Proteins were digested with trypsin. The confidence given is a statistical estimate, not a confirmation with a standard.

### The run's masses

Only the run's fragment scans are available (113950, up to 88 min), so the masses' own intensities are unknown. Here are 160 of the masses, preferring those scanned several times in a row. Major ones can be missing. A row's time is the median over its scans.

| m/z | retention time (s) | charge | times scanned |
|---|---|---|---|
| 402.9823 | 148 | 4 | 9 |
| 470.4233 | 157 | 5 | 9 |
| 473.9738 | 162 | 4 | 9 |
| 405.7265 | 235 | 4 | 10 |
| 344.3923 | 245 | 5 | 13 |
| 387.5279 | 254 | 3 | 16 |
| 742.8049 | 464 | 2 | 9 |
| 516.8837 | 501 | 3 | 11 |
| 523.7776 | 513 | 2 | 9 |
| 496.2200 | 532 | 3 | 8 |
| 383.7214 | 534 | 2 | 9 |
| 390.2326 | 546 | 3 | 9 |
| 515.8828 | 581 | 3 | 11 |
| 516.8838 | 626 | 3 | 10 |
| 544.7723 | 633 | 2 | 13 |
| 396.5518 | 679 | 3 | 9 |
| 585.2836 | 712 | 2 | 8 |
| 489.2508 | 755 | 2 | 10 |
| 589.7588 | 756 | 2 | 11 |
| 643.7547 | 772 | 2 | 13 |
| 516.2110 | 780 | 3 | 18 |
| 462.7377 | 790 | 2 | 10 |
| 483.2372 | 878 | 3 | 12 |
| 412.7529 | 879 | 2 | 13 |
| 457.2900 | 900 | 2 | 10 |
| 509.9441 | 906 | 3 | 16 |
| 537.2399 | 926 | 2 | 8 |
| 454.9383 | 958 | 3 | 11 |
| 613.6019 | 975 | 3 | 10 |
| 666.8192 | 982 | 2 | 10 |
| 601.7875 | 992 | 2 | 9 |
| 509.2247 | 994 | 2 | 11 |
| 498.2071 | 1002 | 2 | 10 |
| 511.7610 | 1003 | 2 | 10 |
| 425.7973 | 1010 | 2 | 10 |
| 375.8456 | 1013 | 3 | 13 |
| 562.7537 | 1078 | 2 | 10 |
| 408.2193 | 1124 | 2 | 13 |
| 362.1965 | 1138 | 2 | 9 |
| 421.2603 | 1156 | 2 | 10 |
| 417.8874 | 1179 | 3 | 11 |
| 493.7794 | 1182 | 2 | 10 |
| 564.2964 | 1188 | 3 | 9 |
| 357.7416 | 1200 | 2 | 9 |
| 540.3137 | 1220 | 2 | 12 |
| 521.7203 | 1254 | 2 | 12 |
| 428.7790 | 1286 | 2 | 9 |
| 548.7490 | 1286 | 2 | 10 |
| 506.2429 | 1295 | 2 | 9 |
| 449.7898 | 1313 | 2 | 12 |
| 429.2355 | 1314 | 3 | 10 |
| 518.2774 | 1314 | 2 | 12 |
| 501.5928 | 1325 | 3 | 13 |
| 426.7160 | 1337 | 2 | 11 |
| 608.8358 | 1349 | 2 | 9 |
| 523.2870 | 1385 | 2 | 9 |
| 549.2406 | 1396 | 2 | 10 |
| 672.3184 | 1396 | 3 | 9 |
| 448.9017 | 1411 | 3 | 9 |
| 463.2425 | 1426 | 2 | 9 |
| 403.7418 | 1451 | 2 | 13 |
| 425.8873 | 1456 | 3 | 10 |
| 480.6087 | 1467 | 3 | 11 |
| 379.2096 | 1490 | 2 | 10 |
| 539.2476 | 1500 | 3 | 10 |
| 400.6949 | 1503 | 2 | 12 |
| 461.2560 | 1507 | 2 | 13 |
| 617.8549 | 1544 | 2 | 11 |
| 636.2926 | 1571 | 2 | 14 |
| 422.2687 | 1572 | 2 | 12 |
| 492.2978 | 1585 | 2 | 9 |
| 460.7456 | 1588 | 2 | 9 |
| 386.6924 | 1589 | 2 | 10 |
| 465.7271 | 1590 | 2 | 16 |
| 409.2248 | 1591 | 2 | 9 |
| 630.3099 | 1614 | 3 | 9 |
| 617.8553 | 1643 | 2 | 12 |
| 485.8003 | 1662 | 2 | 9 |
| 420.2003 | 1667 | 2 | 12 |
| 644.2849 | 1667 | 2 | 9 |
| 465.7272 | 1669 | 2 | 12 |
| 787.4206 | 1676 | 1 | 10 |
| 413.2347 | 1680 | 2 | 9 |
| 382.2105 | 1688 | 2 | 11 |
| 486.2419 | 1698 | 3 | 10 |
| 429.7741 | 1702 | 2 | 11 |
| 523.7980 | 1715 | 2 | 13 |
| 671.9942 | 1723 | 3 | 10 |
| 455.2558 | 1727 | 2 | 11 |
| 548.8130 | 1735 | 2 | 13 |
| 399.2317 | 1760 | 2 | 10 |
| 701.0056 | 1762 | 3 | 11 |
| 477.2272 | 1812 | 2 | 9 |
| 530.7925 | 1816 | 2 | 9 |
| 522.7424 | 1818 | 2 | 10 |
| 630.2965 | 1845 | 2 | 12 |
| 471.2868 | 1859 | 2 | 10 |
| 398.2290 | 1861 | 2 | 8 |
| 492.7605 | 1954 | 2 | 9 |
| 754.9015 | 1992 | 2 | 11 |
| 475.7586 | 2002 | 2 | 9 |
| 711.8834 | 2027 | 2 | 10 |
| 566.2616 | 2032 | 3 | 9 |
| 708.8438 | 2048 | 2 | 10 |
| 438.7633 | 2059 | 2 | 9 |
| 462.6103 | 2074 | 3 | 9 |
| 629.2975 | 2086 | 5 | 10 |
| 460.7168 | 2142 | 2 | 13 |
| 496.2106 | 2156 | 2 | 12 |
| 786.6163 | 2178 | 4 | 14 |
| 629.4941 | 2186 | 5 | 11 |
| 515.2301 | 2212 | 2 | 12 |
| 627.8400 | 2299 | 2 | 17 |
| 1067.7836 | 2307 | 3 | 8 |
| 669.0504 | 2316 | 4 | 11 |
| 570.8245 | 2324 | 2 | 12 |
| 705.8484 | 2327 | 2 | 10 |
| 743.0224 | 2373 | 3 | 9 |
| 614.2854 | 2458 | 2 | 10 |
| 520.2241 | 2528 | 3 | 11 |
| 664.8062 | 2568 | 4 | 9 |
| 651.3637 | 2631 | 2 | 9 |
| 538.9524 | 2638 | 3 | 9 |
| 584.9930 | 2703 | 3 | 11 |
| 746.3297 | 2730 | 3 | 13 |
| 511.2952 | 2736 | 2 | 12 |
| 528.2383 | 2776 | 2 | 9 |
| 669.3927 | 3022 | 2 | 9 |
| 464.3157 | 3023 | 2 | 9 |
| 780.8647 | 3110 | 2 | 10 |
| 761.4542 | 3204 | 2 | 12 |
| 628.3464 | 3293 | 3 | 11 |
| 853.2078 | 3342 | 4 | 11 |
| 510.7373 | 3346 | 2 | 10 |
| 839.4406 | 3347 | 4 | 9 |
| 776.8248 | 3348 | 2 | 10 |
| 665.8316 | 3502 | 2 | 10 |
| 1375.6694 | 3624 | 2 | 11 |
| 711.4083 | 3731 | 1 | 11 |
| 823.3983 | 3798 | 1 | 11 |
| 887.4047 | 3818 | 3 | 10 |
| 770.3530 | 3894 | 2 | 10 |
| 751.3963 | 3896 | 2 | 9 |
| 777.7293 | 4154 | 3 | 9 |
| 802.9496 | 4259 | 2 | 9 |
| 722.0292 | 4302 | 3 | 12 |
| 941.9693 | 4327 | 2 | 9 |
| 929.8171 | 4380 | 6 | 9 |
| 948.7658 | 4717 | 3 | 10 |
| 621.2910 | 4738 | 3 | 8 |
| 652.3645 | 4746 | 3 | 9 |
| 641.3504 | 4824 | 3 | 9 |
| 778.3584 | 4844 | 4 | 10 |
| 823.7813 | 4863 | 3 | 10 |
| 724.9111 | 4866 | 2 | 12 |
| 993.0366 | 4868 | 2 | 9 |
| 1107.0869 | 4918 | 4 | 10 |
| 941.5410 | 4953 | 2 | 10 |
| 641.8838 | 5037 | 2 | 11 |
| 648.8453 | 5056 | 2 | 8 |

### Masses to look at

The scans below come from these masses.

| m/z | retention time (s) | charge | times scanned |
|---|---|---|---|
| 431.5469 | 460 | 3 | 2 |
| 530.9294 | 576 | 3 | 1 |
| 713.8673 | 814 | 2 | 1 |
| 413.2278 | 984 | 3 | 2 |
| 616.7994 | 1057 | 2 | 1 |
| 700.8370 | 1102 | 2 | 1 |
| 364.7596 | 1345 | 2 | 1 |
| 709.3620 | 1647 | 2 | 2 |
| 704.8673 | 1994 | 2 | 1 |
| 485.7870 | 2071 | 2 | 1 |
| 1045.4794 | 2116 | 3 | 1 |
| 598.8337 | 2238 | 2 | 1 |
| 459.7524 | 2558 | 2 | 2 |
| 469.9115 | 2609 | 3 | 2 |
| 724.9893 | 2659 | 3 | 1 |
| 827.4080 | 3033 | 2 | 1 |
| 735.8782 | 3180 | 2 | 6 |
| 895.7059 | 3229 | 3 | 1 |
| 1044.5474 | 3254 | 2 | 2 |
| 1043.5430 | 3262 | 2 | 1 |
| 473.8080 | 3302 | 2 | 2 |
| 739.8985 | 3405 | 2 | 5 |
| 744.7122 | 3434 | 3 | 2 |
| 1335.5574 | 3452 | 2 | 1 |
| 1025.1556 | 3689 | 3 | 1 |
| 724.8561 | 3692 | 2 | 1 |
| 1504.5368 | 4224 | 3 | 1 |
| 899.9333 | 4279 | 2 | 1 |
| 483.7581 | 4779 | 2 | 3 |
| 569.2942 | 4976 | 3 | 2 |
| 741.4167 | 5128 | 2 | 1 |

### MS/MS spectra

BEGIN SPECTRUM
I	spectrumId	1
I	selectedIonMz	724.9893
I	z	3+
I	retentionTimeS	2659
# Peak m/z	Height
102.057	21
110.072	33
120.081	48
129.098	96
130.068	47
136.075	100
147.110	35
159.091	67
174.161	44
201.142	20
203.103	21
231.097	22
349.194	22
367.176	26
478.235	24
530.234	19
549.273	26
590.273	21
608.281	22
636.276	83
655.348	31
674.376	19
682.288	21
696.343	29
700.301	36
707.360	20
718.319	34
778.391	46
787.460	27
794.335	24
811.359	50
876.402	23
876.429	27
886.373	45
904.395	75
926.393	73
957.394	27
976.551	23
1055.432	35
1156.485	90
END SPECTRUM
Assignment: TQHYSTWITEDDFAEMAK [99%]
Peak annotations: imm Y at 136.075; y(10) at 1156.485; b(7) at 904.395; y(8) at 926.393; imm W at 159.091; y(7) at 811.359; imm F at 120.081; b(7)-H2O at 886.373; b(6)-H2O at 700.301; y(1) at 147.110; y(9) at 1055.432; b(6) at 718.319; imm H at 110.072; y(6) at 696.343; b(3) at 367.176; y(5) at 549.273; y(4) at 478.235; y(7)-NH3 at 794.335; a(7) at 876.402; y(3) at 349.194; int TE at 231.097; int TE-CO at 203.103; b(4) at 530.234

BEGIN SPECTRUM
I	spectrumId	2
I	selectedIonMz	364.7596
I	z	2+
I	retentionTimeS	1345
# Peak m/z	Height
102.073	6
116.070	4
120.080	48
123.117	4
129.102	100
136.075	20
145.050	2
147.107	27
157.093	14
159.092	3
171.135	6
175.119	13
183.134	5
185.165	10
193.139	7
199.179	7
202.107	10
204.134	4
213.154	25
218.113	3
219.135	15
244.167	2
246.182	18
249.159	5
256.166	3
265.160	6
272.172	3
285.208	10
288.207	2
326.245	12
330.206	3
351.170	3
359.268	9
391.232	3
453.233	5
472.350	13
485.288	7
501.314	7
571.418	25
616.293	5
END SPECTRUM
Assignment: GVVLIVK isolated at M+1 [95%]
Peak annotations: a(2) at 129.102; y(5) at 571.418; y(2) at 246.182; y(4) at 472.350; int VLI at 326.245; y(3) at 359.268; b(3) at 256.166

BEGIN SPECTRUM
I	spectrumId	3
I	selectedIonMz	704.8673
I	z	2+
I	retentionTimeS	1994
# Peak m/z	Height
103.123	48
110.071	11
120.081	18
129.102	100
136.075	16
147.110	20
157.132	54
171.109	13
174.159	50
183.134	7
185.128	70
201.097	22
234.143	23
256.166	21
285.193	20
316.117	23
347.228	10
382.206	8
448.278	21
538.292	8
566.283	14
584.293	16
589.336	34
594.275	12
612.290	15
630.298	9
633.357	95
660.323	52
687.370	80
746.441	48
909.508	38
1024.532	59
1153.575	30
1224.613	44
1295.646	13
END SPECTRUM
Assignment: LAAEDYIGQTISK [99%]
Peak annotations: y(1)-H2O at 129.102; y(6) at 633.357; b(2) at 185.128; y(9) at 1024.532; a(2) at 157.132; y(7) at 746.441; y(11) at 1224.613; y(8) at 909.508; y(10) at 1153.575; y(2) at 234.143; int AED at 316.117; y(4) at 448.278; b(3) at 256.166; imm Y at 136.075; y(12) at 1295.646; y(3) at 347.228

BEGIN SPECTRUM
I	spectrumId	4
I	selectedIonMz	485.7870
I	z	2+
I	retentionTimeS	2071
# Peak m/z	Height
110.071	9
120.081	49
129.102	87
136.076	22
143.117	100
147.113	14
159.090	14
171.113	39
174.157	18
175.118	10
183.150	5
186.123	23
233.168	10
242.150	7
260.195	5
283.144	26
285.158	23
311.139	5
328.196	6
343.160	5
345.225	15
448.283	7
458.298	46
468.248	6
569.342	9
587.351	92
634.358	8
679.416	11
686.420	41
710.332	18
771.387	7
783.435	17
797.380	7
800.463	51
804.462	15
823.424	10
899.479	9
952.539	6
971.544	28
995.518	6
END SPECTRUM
Assignment: GLNVEIIGR [98%]
Peak annotations: a(2) at 143.117; y(5) at 587.351; y(7) at 800.463; y(6) at 686.420; b(2) at 171.113; b(3) at 285.158; y(7)-NH3 at 783.435; y(3) at 345.225; y(1) at 175.118; y(5)-H2O at 569.342; y(3)-NH3 at 328.196; int NVE at 343.160

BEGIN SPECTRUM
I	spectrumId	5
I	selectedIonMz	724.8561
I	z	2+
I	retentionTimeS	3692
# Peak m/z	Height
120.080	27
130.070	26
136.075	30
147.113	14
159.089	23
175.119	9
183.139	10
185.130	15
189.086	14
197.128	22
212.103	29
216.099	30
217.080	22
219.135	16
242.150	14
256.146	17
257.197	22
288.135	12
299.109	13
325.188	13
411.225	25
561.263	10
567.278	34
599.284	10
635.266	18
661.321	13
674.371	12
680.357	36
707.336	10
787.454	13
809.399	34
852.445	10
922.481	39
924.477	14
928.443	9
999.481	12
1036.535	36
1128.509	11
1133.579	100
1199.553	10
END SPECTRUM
Assignment: WEPNLELFMNR [99%]
Peak annotations: y(9) at 1133.579; y(7) at 922.481; y(5) at 680.357; y(8) at 1036.535; y(6) at 809.399; y(4) at 567.278; int PN at 212.103; imm F at 120.080; imm W at 159.089; int PNL at 325.188; a(2) at 288.135; y(1) at 175.119

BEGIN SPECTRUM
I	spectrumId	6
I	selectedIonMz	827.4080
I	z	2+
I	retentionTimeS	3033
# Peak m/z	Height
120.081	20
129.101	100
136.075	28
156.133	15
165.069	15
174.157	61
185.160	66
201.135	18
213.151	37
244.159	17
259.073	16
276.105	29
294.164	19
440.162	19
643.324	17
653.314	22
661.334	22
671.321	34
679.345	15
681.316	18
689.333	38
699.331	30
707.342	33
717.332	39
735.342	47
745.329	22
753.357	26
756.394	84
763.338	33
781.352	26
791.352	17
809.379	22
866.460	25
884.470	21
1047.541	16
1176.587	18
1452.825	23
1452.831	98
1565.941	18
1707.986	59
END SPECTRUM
Assignment: VGPLTESSIYEM(ox)QAL [60%]
Peak annotations: a(2) at 129.101; imm Y at 136.075; b(9)-H2O at 866.460; b(9) at 884.470; b(11) at 1176.587; b(10) at 1047.541

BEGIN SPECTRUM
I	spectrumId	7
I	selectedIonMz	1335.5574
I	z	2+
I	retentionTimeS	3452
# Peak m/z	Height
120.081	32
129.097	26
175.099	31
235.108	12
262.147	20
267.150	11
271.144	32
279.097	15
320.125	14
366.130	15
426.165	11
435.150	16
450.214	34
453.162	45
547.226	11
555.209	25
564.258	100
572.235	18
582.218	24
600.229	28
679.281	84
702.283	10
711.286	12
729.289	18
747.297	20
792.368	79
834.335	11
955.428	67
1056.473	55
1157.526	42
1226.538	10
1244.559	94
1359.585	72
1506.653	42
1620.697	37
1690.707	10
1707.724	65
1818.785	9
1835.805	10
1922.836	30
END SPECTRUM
Assignment: SSYDFFSQSNFDSTTYLDNGMSR isolated at M+1 [99%]
Peak annotations: y(5) at 564.258; y(11) at 1244.559; y(6) at 679.281; y(7) at 792.368; y(12) at 1359.585; y(8) at 955.428; y(15) at 1707.724; y(9) at 1056.473; b(4) at 453.162; y(10) at 1157.526; y(13) at 1506.653; y(14) at 1620.697; y(4) at 450.214; imm F at 120.081; y(17) at 1922.836; b(5) at 600.229; b(5)-H2O at 582.218; b(6) at 747.297; y(2) at 262.147; a(5) at 572.235; b(6)-H2O at 729.289; b(4)-H2O at 435.150; int SYD at 366.130; int YD at 279.097; b(3)-H2O at 320.125; int FS at 235.108; y(5)-NH3 at 547.226; int YDF at 426.165; b(7) at 834.335; y(11)-H2O at 1226.538; y(15)-NH3 at 1690.707; y(16) at 1835.805

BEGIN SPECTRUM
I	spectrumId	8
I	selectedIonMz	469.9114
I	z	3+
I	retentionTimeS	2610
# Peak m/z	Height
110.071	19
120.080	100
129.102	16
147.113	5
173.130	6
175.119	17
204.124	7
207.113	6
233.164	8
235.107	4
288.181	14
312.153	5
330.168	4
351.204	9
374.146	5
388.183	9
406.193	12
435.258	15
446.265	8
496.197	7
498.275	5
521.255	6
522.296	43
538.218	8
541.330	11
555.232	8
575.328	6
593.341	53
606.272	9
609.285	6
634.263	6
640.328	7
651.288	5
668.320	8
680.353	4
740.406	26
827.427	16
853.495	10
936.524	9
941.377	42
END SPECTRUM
Assignment: NGVHM(ox)IFASFIR [90%]
Peak annotations: imm F at 120.080; y(5) at 593.341; y(4) at 522.296; y(6) at 740.406; imm H at 110.071; y(1) at 175.119; y(7) at 853.495; y(8)-CH4SO at 936.524; b(6) at 668.320; b(5)-NH3 at 538.218; b(5) at 555.232; a(6) at 640.328; y(5)-H2O at 575.328; int SF-CO at 207.113; b(6)-NH3 at 651.288; int SF at 235.107

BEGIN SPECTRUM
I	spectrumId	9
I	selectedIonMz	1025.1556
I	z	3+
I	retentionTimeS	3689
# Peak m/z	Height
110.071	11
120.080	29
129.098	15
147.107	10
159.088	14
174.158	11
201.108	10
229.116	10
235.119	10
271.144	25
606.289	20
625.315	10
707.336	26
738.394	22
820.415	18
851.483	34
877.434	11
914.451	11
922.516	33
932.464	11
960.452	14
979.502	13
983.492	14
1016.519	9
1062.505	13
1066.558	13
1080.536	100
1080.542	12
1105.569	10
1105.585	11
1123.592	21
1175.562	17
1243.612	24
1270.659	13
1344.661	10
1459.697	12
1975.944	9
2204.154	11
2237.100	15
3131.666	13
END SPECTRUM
Assignment: HPNIYLIAGSGFGSAEDTYPYLTGEWSK [99%]
Peak annotations: y(9) at 1080.536; b(7) at 851.483; b(8) at 922.516; imm F at 120.080; y(6) at 707.336; y(10) at 1243.612; b(6) at 738.394; b(11) at 1123.592; y(5) at 606.289; y(7) at 820.415; b(22)-NH3^2 at 1175.562; y(8) at 983.492; y(9)-H2O at 1062.505; b(12) at 1270.659; b(10) at 1066.558; y(12) at 1459.697; b(11)-H2O at 1105.585; imm H at 110.071; b(2) at 235.119; b(5) at 625.315; y(11) at 1344.661; b(19)-H2O at 1975.944

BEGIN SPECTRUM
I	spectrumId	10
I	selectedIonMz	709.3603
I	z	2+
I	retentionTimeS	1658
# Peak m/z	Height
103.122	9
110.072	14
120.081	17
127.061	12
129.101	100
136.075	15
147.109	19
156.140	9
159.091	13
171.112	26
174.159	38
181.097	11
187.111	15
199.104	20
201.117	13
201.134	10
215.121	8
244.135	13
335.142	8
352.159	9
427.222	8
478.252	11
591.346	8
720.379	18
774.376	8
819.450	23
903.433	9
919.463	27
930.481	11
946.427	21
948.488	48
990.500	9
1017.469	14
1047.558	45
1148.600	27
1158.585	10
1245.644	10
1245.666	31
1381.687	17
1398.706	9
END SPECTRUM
Assignment: unknown

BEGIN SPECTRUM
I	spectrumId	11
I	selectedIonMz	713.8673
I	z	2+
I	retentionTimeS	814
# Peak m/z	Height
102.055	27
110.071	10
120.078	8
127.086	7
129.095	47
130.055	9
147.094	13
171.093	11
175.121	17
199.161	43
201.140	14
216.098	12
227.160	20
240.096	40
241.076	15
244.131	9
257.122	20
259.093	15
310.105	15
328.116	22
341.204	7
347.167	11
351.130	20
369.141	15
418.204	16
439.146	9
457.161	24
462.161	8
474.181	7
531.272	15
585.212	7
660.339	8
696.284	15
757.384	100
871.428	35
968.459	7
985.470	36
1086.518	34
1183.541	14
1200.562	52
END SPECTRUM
Assignment: ILNTNNPELAGDR [99%]
Peak annotations: y(7) at 757.384; y(11) at 1200.562; y(9) at 985.470; y(8) at 871.428; y(10) at 1086.518; imm E at 102.055; y(1) at 175.121; y(4) at 418.204; y(11)-NH3 at 1183.541; int NT at 216.098; y(3) at 347.167

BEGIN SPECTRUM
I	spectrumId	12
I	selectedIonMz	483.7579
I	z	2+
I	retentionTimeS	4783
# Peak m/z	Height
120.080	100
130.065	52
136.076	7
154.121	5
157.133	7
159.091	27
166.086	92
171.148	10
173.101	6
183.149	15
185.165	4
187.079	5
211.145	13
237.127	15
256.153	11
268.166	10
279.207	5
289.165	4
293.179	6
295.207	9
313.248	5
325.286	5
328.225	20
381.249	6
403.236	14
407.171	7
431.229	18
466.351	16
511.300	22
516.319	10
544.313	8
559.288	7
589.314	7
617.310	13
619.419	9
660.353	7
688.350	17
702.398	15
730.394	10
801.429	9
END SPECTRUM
Assignment: IPIGYWAF [98%]
Peak annotations: imm F at 120.080; y(1) at 166.086; imm W at 159.091; int PIGY at 431.229; a(6) at 702.398; y(2) at 237.127; a(2) at 183.149; int PIGYW at 617.310; b(2) at 211.145; b(6) at 730.394; int PIG at 268.166; a(5) at 516.319; b(7) at 801.429; b(5) at 544.313; int GYW at 407.171; imm Y at 136.076; b(4) at 381.249

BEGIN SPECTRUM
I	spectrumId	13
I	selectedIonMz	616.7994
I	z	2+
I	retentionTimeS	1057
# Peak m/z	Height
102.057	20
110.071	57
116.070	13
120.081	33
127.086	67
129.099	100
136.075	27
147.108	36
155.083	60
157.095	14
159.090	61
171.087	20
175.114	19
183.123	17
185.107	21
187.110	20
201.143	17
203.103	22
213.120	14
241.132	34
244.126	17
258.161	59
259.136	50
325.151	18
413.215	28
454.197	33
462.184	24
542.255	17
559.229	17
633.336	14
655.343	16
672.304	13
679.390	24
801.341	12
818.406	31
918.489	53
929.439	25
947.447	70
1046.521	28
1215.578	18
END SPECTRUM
Assignment: WVEYLEHEK [99%]
Peak annotations: y(7) at 947.447; imm W at 159.090; a(2) at 258.161; imm H at 110.071; y(6) at 818.406; y(8) at 1046.521; y(3) at 413.215; imm Y at 136.075; y(7)-H2O at 929.439; imm E at 102.057; y(4) at 542.255; y(5) at 655.343

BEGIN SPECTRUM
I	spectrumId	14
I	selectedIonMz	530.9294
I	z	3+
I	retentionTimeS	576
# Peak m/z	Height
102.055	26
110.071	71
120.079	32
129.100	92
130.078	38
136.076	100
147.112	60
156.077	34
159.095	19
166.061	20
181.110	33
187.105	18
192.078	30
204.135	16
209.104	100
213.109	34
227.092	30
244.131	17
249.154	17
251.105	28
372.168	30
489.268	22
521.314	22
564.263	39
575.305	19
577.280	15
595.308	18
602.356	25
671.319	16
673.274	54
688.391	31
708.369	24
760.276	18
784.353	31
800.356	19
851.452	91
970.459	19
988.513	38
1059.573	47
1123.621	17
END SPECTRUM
Assignment: HDPLLNDLDSQHGK isolated at M+2 [35%]
Peak annotations: imm H at 110.071; y(1) at 147.112; y(2)-NH3 at 187.105; y(6) at 671.319; y(2) at 204.135

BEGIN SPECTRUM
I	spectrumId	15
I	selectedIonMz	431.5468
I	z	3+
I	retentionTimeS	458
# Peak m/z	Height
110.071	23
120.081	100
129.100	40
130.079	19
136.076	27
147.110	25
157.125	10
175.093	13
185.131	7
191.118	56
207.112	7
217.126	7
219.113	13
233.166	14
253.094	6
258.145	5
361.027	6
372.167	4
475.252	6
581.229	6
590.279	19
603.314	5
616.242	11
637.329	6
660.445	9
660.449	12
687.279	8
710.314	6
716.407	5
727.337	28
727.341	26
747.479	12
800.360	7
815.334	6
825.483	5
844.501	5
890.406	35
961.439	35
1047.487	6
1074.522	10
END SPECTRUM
Assignment: AFIAYHDEAQK [99%]
Peak annotations: imm F at 120.081; a(2) at 191.118; y(8) at 961.439; y(7) at 890.406; y(6) at 727.337; imm Y at 136.076; imm H at 110.071; y(5) at 590.279; b(2) at 219.113; y(9) at 1074.522; int IA at 185.131; y(6)-NH3 at 710.314; y(4) at 475.252; int HD at 253.094; y(2)-NH3 at 258.145; int AYH at 372.167

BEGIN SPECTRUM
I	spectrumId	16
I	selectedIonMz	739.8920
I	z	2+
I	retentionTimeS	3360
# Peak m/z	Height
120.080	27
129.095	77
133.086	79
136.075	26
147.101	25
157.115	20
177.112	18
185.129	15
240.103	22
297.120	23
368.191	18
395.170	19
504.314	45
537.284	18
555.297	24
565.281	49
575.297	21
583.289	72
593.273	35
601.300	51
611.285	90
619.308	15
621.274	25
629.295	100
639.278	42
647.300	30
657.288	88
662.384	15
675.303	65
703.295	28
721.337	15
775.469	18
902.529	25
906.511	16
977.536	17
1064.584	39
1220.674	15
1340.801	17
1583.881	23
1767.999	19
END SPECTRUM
Assignment: EQGVSAMLSAPLFK isolated at M+1 [99%]
Peak annotations: y(4) at 504.314; y(10) at 1064.584; b(7) at 703.295; imm F at 120.080; b(3)-H2O at 297.120; y(7) at 775.469; y(9) at 977.536; y(8) at 906.511; y(12) at 1220.674; y(6) at 662.384

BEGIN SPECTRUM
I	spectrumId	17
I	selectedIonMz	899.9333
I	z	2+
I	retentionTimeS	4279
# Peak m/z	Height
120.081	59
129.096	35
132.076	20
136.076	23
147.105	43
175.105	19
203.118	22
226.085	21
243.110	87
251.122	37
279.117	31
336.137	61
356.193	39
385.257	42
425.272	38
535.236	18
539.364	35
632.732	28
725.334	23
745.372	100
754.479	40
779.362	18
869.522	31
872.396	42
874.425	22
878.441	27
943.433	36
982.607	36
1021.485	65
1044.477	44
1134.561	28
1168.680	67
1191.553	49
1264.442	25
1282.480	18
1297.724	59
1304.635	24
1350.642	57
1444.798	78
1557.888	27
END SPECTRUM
Assignment: FMGISEIFEPIEDGSK [99%]
Peak annotations: y(7) at 745.372; y(9) at 1021.485; b(3) at 336.137; imm F at 120.081; y(12) at 1350.642; a(2) at 251.122; b(2) at 279.117; y(10) at 1134.561; y(5) at 535.236

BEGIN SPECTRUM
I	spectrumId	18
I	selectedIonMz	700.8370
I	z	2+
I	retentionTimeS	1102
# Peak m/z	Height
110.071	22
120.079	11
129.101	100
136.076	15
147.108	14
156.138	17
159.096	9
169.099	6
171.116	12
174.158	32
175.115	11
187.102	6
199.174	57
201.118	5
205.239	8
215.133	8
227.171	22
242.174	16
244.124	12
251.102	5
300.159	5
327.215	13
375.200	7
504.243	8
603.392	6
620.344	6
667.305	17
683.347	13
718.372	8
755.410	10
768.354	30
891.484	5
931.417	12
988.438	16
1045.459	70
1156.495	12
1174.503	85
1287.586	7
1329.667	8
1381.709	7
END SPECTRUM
Assignment: LLEGGYTYEAER [99%]
Peak annotations: y(10) at 1174.503; y(9) at 1045.459; y(6) at 768.354; y(5) at 667.305; y(8) at 988.438; imm Y at 136.076; y(7) at 931.417; y(10)-H2O at 1156.495; y(4) at 504.243; y(3) at 375.200; y(11) at 1287.586; int LEG at 300.159

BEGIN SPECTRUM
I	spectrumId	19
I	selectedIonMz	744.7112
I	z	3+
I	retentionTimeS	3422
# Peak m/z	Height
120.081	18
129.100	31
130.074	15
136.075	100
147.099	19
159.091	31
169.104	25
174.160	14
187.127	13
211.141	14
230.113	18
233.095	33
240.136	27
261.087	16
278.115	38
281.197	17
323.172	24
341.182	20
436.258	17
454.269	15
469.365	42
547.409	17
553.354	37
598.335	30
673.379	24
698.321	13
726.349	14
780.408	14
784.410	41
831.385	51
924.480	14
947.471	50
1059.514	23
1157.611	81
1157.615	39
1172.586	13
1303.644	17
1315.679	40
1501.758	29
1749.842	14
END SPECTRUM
Assignment: YNPAATIWGTPLYWGHAVSK [90%]
Peak annotations: imm Y at 136.075; y(10) at 1157.611; y(8) at 947.471; y(7) at 784.410; y(12) at 1315.679; b(2) at 278.115; imm W at 159.091; y(6) at 598.335; y(13) at 1501.758; int PAA at 240.136; int PAAT at 341.182; b(2)-NH3 at 261.087; int PAATI at 454.269; b(11) at 1172.586

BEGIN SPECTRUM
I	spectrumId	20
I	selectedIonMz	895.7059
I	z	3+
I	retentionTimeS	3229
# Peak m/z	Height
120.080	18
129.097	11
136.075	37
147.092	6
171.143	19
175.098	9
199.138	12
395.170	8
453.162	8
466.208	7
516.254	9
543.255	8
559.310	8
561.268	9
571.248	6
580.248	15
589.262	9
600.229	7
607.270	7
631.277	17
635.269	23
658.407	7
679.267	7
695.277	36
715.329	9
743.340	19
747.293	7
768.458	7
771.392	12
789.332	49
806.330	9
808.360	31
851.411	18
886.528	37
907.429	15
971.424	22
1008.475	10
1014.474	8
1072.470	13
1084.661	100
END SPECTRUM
Assignment: SSYDFFSQSNFDSTTYLDNGM(ox)SR [90%]
Peak annotations: imm Y at 136.075; y(6) at 695.277; y(7) at 808.360; y(8) at 971.424; imm F at 120.080; y(6)-CH4SO at 631.277; y(5) at 580.248; y(8)-CH4SO at 907.429; y(9) at 1072.470; y(9)-CH4SO at 1008.475; y(5)-CH4SO at 516.254; b(4) at 453.162; b(6) at 747.293; b(5) at 600.229; y(4) at 466.208

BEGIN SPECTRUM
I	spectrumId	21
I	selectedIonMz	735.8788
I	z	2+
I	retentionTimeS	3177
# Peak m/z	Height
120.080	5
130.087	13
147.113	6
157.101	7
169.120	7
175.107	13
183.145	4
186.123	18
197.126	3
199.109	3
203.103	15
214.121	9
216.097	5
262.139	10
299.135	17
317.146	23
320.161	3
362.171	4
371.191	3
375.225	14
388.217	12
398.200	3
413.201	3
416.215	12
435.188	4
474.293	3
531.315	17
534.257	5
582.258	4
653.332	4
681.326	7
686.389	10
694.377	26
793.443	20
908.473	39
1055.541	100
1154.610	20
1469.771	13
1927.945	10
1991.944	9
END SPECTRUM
Assignment: TTNVFDVYGVIDK [99%]
Peak annotations: y(9) at 1055.541; y(8) at 908.473; y(6) at 694.377; b(3) at 317.146; y(7) at 793.443; y(10) at 1154.610; int NV-CO at 186.123; y(5) at 531.315; b(3)-H2O at 299.135; b(2) at 203.103; y(3) at 375.225; a(2) at 175.107; y(1)-NH3 at 130.087; b(4) at 416.215; y(7)-H2O^2 at 388.217; y(2) at 262.139; int NV at 214.121; y(1) at 147.113; int TN at 216.097; imm F at 120.080; int DVYG at 435.188; int VFD at 362.171; y(4) at 474.293; int VYG at 320.161; b(4)-H2O at 398.200

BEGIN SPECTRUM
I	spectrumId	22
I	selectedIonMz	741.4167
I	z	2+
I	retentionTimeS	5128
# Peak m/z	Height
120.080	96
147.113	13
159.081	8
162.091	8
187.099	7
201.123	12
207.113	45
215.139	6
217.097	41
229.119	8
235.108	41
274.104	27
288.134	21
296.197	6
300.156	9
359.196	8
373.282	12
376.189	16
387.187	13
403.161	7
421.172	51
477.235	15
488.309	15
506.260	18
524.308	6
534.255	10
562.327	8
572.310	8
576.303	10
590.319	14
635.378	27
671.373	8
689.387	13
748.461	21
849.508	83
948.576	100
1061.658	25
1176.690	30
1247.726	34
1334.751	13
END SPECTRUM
Assignment: FSADIVTLFDLIK [99%]
Peak annotations: y(8) at 948.576; imm F at 120.080; y(7) at 849.508; b(4) at 421.172; a(2) at 207.113; b(2) at 235.108; b(2)-H2O at 217.097; y(11) at 1247.726; y(10) at 1176.690; y(5) at 635.378; int SAD at 274.104; y(9) at 1061.658; y(6) at 748.461; b(3)-H2O at 288.134; a(5) at 506.260; int LFD at 376.189; int TLFD at 477.235; y(4) at 488.309; y(12) at 1334.751; y(1) at 147.113; int SADI at 387.187; y(3) at 373.282; int VT at 201.123; b(5) at 534.255; int ADI at 300.156; int DI at 229.119; b(4)-H2O at 403.161; int TL at 215.139

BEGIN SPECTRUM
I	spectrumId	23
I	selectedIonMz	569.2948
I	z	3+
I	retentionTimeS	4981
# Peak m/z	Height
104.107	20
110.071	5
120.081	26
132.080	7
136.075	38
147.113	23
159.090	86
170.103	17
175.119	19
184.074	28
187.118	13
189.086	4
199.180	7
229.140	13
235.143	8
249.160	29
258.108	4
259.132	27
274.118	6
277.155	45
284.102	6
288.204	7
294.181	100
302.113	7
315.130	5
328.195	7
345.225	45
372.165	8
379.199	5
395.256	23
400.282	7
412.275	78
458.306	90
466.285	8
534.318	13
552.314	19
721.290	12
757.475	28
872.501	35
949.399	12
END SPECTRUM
Assignment: WGQEGYIDWLIGLR [95%]
Peak annotations: y(4) at 458.306; imm W at 159.090; int YI at 277.155; y(3) at 345.225; imm Y at 136.075; y(7) at 872.501; int YI-CO at 249.160; y(6) at 757.475; y(1) at 175.119; b(6) at 721.290; b(8) at 949.399; b(3) at 372.165; y(2) at 288.204; int DW at 302.113; y(3)-NH3 at 328.195; int DW-CO at 274.118; int GQE at 315.130; int QE at 258.108

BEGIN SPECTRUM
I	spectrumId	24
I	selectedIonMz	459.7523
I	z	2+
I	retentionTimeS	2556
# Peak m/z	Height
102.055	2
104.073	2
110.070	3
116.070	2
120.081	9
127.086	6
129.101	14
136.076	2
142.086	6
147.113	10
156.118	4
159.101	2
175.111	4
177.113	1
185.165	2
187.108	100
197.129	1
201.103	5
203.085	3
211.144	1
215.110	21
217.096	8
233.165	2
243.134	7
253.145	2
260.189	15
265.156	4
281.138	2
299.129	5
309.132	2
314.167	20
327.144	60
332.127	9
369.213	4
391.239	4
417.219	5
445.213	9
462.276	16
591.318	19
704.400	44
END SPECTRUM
Assignment: DVLEAMIK [90%]
Peak annotations: a(2) at 187.108; y(6) at 704.400; y(5) at 591.318; y(4) at 462.276; y(1)-H2O at 129.101; y(1) at 147.113; int LEAM at 445.213; int EAM at 332.127; int LE at 243.134; y(3) at 391.239; int AM at 203.085; imm E at 102.055

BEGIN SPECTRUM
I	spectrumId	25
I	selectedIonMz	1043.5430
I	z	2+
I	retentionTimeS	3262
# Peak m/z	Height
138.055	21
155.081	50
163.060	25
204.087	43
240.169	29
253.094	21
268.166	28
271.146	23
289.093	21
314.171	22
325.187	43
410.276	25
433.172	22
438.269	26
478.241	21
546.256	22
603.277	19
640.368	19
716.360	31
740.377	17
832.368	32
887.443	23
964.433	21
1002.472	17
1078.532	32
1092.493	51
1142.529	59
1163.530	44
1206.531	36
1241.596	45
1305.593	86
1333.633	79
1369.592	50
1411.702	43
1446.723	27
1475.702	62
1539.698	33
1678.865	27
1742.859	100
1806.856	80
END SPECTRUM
Assignment: AELVNLIGLAGASNSTGDQQK [90%]
Peak annotations: y(14) at 1333.633; y(11) at 1092.493; y(12) at 1163.530; y(15) at 1446.723; b(3) at 314.171; y(9) at 964.433; b(6) at 640.368

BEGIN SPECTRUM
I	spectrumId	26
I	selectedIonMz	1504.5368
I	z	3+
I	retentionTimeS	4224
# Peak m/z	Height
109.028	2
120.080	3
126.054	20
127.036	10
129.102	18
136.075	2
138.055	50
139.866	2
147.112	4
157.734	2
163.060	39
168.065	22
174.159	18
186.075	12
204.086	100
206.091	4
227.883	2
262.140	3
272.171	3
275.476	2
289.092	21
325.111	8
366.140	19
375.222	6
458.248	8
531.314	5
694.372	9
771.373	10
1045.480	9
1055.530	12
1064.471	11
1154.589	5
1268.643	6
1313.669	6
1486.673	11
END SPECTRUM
Assignment: no peptide assigned

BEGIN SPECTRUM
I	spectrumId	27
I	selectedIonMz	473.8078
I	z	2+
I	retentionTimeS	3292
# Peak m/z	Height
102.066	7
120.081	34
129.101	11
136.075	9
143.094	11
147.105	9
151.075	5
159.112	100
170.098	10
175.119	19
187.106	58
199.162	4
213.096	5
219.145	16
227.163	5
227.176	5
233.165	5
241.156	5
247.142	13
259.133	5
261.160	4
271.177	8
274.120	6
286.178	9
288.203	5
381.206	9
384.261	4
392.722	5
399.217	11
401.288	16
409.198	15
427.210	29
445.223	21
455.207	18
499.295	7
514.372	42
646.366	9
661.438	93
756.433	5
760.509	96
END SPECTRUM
Assignment: SVVFIILR [99%]
Peak annotations: a(2) at 159.112; y(6) at 760.509; y(5) at 661.438; b(2) at 187.106; y(4) at 514.372; imm F at 120.081; y(1) at 175.119; y(3) at 401.288; b(3) at 286.178; y(2)-NH3 at 271.177; y(2) at 288.203; int FI-CO at 233.165; int II at 227.176; int FI at 261.160; y(3)-NH3 at 384.261

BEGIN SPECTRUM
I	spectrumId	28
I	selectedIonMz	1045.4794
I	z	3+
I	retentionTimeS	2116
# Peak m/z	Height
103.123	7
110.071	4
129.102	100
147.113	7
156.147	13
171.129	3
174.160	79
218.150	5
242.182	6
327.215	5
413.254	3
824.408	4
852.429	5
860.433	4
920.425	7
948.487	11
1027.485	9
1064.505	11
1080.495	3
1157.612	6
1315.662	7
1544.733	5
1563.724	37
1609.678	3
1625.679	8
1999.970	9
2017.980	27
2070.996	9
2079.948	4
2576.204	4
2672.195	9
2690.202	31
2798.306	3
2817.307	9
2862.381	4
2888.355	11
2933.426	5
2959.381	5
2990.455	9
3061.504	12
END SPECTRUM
Assignment: unassigned

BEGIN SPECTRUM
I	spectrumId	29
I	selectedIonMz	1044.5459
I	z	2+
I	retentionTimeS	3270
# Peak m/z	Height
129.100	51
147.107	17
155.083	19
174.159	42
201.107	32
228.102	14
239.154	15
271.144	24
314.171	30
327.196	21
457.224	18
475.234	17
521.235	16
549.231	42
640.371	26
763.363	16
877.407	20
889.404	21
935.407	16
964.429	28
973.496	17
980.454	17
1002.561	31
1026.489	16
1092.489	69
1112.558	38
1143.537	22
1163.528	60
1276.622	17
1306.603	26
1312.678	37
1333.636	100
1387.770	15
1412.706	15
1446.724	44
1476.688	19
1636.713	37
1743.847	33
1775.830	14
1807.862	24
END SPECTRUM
Assignment: AELVNLIGLAGASNSTGDQQK isolated at M+2 [90%]
Peak annotations: y(14) at 1333.636; y(11) at 1092.489; y(12) at 1163.528; y(15) at 1446.724; b(3) at 314.171; y(9) at 964.429; b(6) at 640.371; y(8) at 877.407; y(13) at 1276.622; y(7) at 763.363

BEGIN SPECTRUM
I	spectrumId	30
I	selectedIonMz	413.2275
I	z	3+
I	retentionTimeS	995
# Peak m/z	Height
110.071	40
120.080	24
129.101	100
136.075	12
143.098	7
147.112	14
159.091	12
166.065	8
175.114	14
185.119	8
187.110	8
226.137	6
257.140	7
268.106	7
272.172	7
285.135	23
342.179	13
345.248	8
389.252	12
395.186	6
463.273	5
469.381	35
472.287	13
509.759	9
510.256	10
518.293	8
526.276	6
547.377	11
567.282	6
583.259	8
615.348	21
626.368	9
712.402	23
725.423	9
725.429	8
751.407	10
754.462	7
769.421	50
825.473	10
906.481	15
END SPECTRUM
Assignment: AIFHGPPETLR [99%]
Peak annotations: y(7) at 769.421; imm H at 110.071; imm F at 120.080; y(6) at 712.402; y(5) at 615.348; y(8) at 906.481; y(3) at 389.252; y(7)-H2O at 751.407; y(4) at 518.293; b(5) at 526.276

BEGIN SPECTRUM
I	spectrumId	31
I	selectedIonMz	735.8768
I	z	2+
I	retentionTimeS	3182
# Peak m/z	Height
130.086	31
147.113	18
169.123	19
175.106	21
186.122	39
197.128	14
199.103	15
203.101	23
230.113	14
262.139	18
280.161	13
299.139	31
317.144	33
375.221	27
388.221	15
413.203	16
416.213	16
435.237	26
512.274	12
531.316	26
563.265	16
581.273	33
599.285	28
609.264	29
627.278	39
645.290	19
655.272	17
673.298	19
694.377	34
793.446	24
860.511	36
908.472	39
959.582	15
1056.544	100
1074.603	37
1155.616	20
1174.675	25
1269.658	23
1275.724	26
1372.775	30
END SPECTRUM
The same precursor as scan 21 and at about the same time. Recurring here: scan 21's b(4), y(1), y(2), y(3), y(5), y(6), y(7) and y(8).
Assignment: TTNVFDVYGVIDK [99%]
Peak annotations: y(8) at 908.472; y(6) at 694.377; b(3) at 317.144; y(1)-NH3 at 130.086; b(3)-H2O at 299.139; y(3) at 375.221; y(5) at 531.316; y(7) at 793.446; b(2) at 203.101; a(2) at 175.106; y(1) at 147.113; y(2) at 262.139; b(4) at 416.213; y(7)-H2O^2 at 388.221

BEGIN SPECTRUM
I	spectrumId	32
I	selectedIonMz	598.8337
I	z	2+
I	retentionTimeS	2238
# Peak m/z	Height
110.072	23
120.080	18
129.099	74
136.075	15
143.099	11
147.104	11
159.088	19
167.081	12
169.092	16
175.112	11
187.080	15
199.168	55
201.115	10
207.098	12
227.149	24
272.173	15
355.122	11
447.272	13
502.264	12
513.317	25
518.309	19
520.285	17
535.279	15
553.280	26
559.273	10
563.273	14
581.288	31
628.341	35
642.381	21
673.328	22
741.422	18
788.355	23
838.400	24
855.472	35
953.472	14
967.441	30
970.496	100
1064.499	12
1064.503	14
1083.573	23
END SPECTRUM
Assignment: ILDNLDLQPR [99%]
Peak annotations: y(8) at 970.496; y(5) at 628.341; y(7) at 855.472; y(4) at 513.317; y(9) at 1083.573; y(6) at 741.422; y(2) at 272.173; y(8)-NH3 at 953.472

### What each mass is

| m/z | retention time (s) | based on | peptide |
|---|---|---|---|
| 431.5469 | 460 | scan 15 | AFIAYHDEAQK |
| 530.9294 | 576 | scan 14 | HDPLLNDLDSQHGK isolated at M+2 (only a guess) |
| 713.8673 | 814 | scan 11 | ILNTNNPELAGDR |
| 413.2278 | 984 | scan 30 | AIFHGPPETLR |
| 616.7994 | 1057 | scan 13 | WVEYLEHEK |
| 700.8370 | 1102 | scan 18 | LLEGGYTYEAER |
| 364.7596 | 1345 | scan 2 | GVVLIVK isolated at M+1 |
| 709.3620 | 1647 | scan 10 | unknown |
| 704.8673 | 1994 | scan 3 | LAAEDYIGQTISK |
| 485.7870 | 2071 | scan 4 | GLNVEIIGR |
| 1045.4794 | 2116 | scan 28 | unknown |
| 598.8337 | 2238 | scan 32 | ILDNLDLQPR |
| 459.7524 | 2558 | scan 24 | DVLEAMIK |
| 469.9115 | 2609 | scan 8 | NGVHM(ox)IFASFIR |
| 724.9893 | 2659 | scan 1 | TQHYSTWITEDDFAEMAK |
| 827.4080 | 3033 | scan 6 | VGPLTESSIYEM(ox)QAL (uncertain) |
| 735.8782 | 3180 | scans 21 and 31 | TTNVFDVYGVIDK |
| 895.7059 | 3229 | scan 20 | SSYDFFSQSNFDSTTYLDNGM(ox)SR |
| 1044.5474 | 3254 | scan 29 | AELVNLIGLAGASNSTGDQQK isolated at M+2 |
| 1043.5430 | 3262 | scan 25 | AELVNLIGLAGASNSTGDQQK |
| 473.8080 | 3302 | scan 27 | SVVFIILR |
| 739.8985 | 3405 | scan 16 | EQGVSAMLSAPLFK isolated at M+1 |
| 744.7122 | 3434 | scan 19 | YNPAATIWGTPLYWGHAVSK |
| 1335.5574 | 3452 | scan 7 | SSYDFFSQSNFDSTTYLDNGMSR isolated at M+1 |
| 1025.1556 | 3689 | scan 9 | HPNIYLIAGSGFGSAEDTYPYLTGEWSK |
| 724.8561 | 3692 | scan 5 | WEPNLELFMNR |
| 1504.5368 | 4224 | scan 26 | unknown |
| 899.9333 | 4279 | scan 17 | FMGISEIFEPIEDGSK |
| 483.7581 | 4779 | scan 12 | IPIGYWAF |
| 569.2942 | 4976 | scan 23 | WGQEGYIDWLIGLR |
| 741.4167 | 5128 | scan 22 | FSADIVTLFDLIK |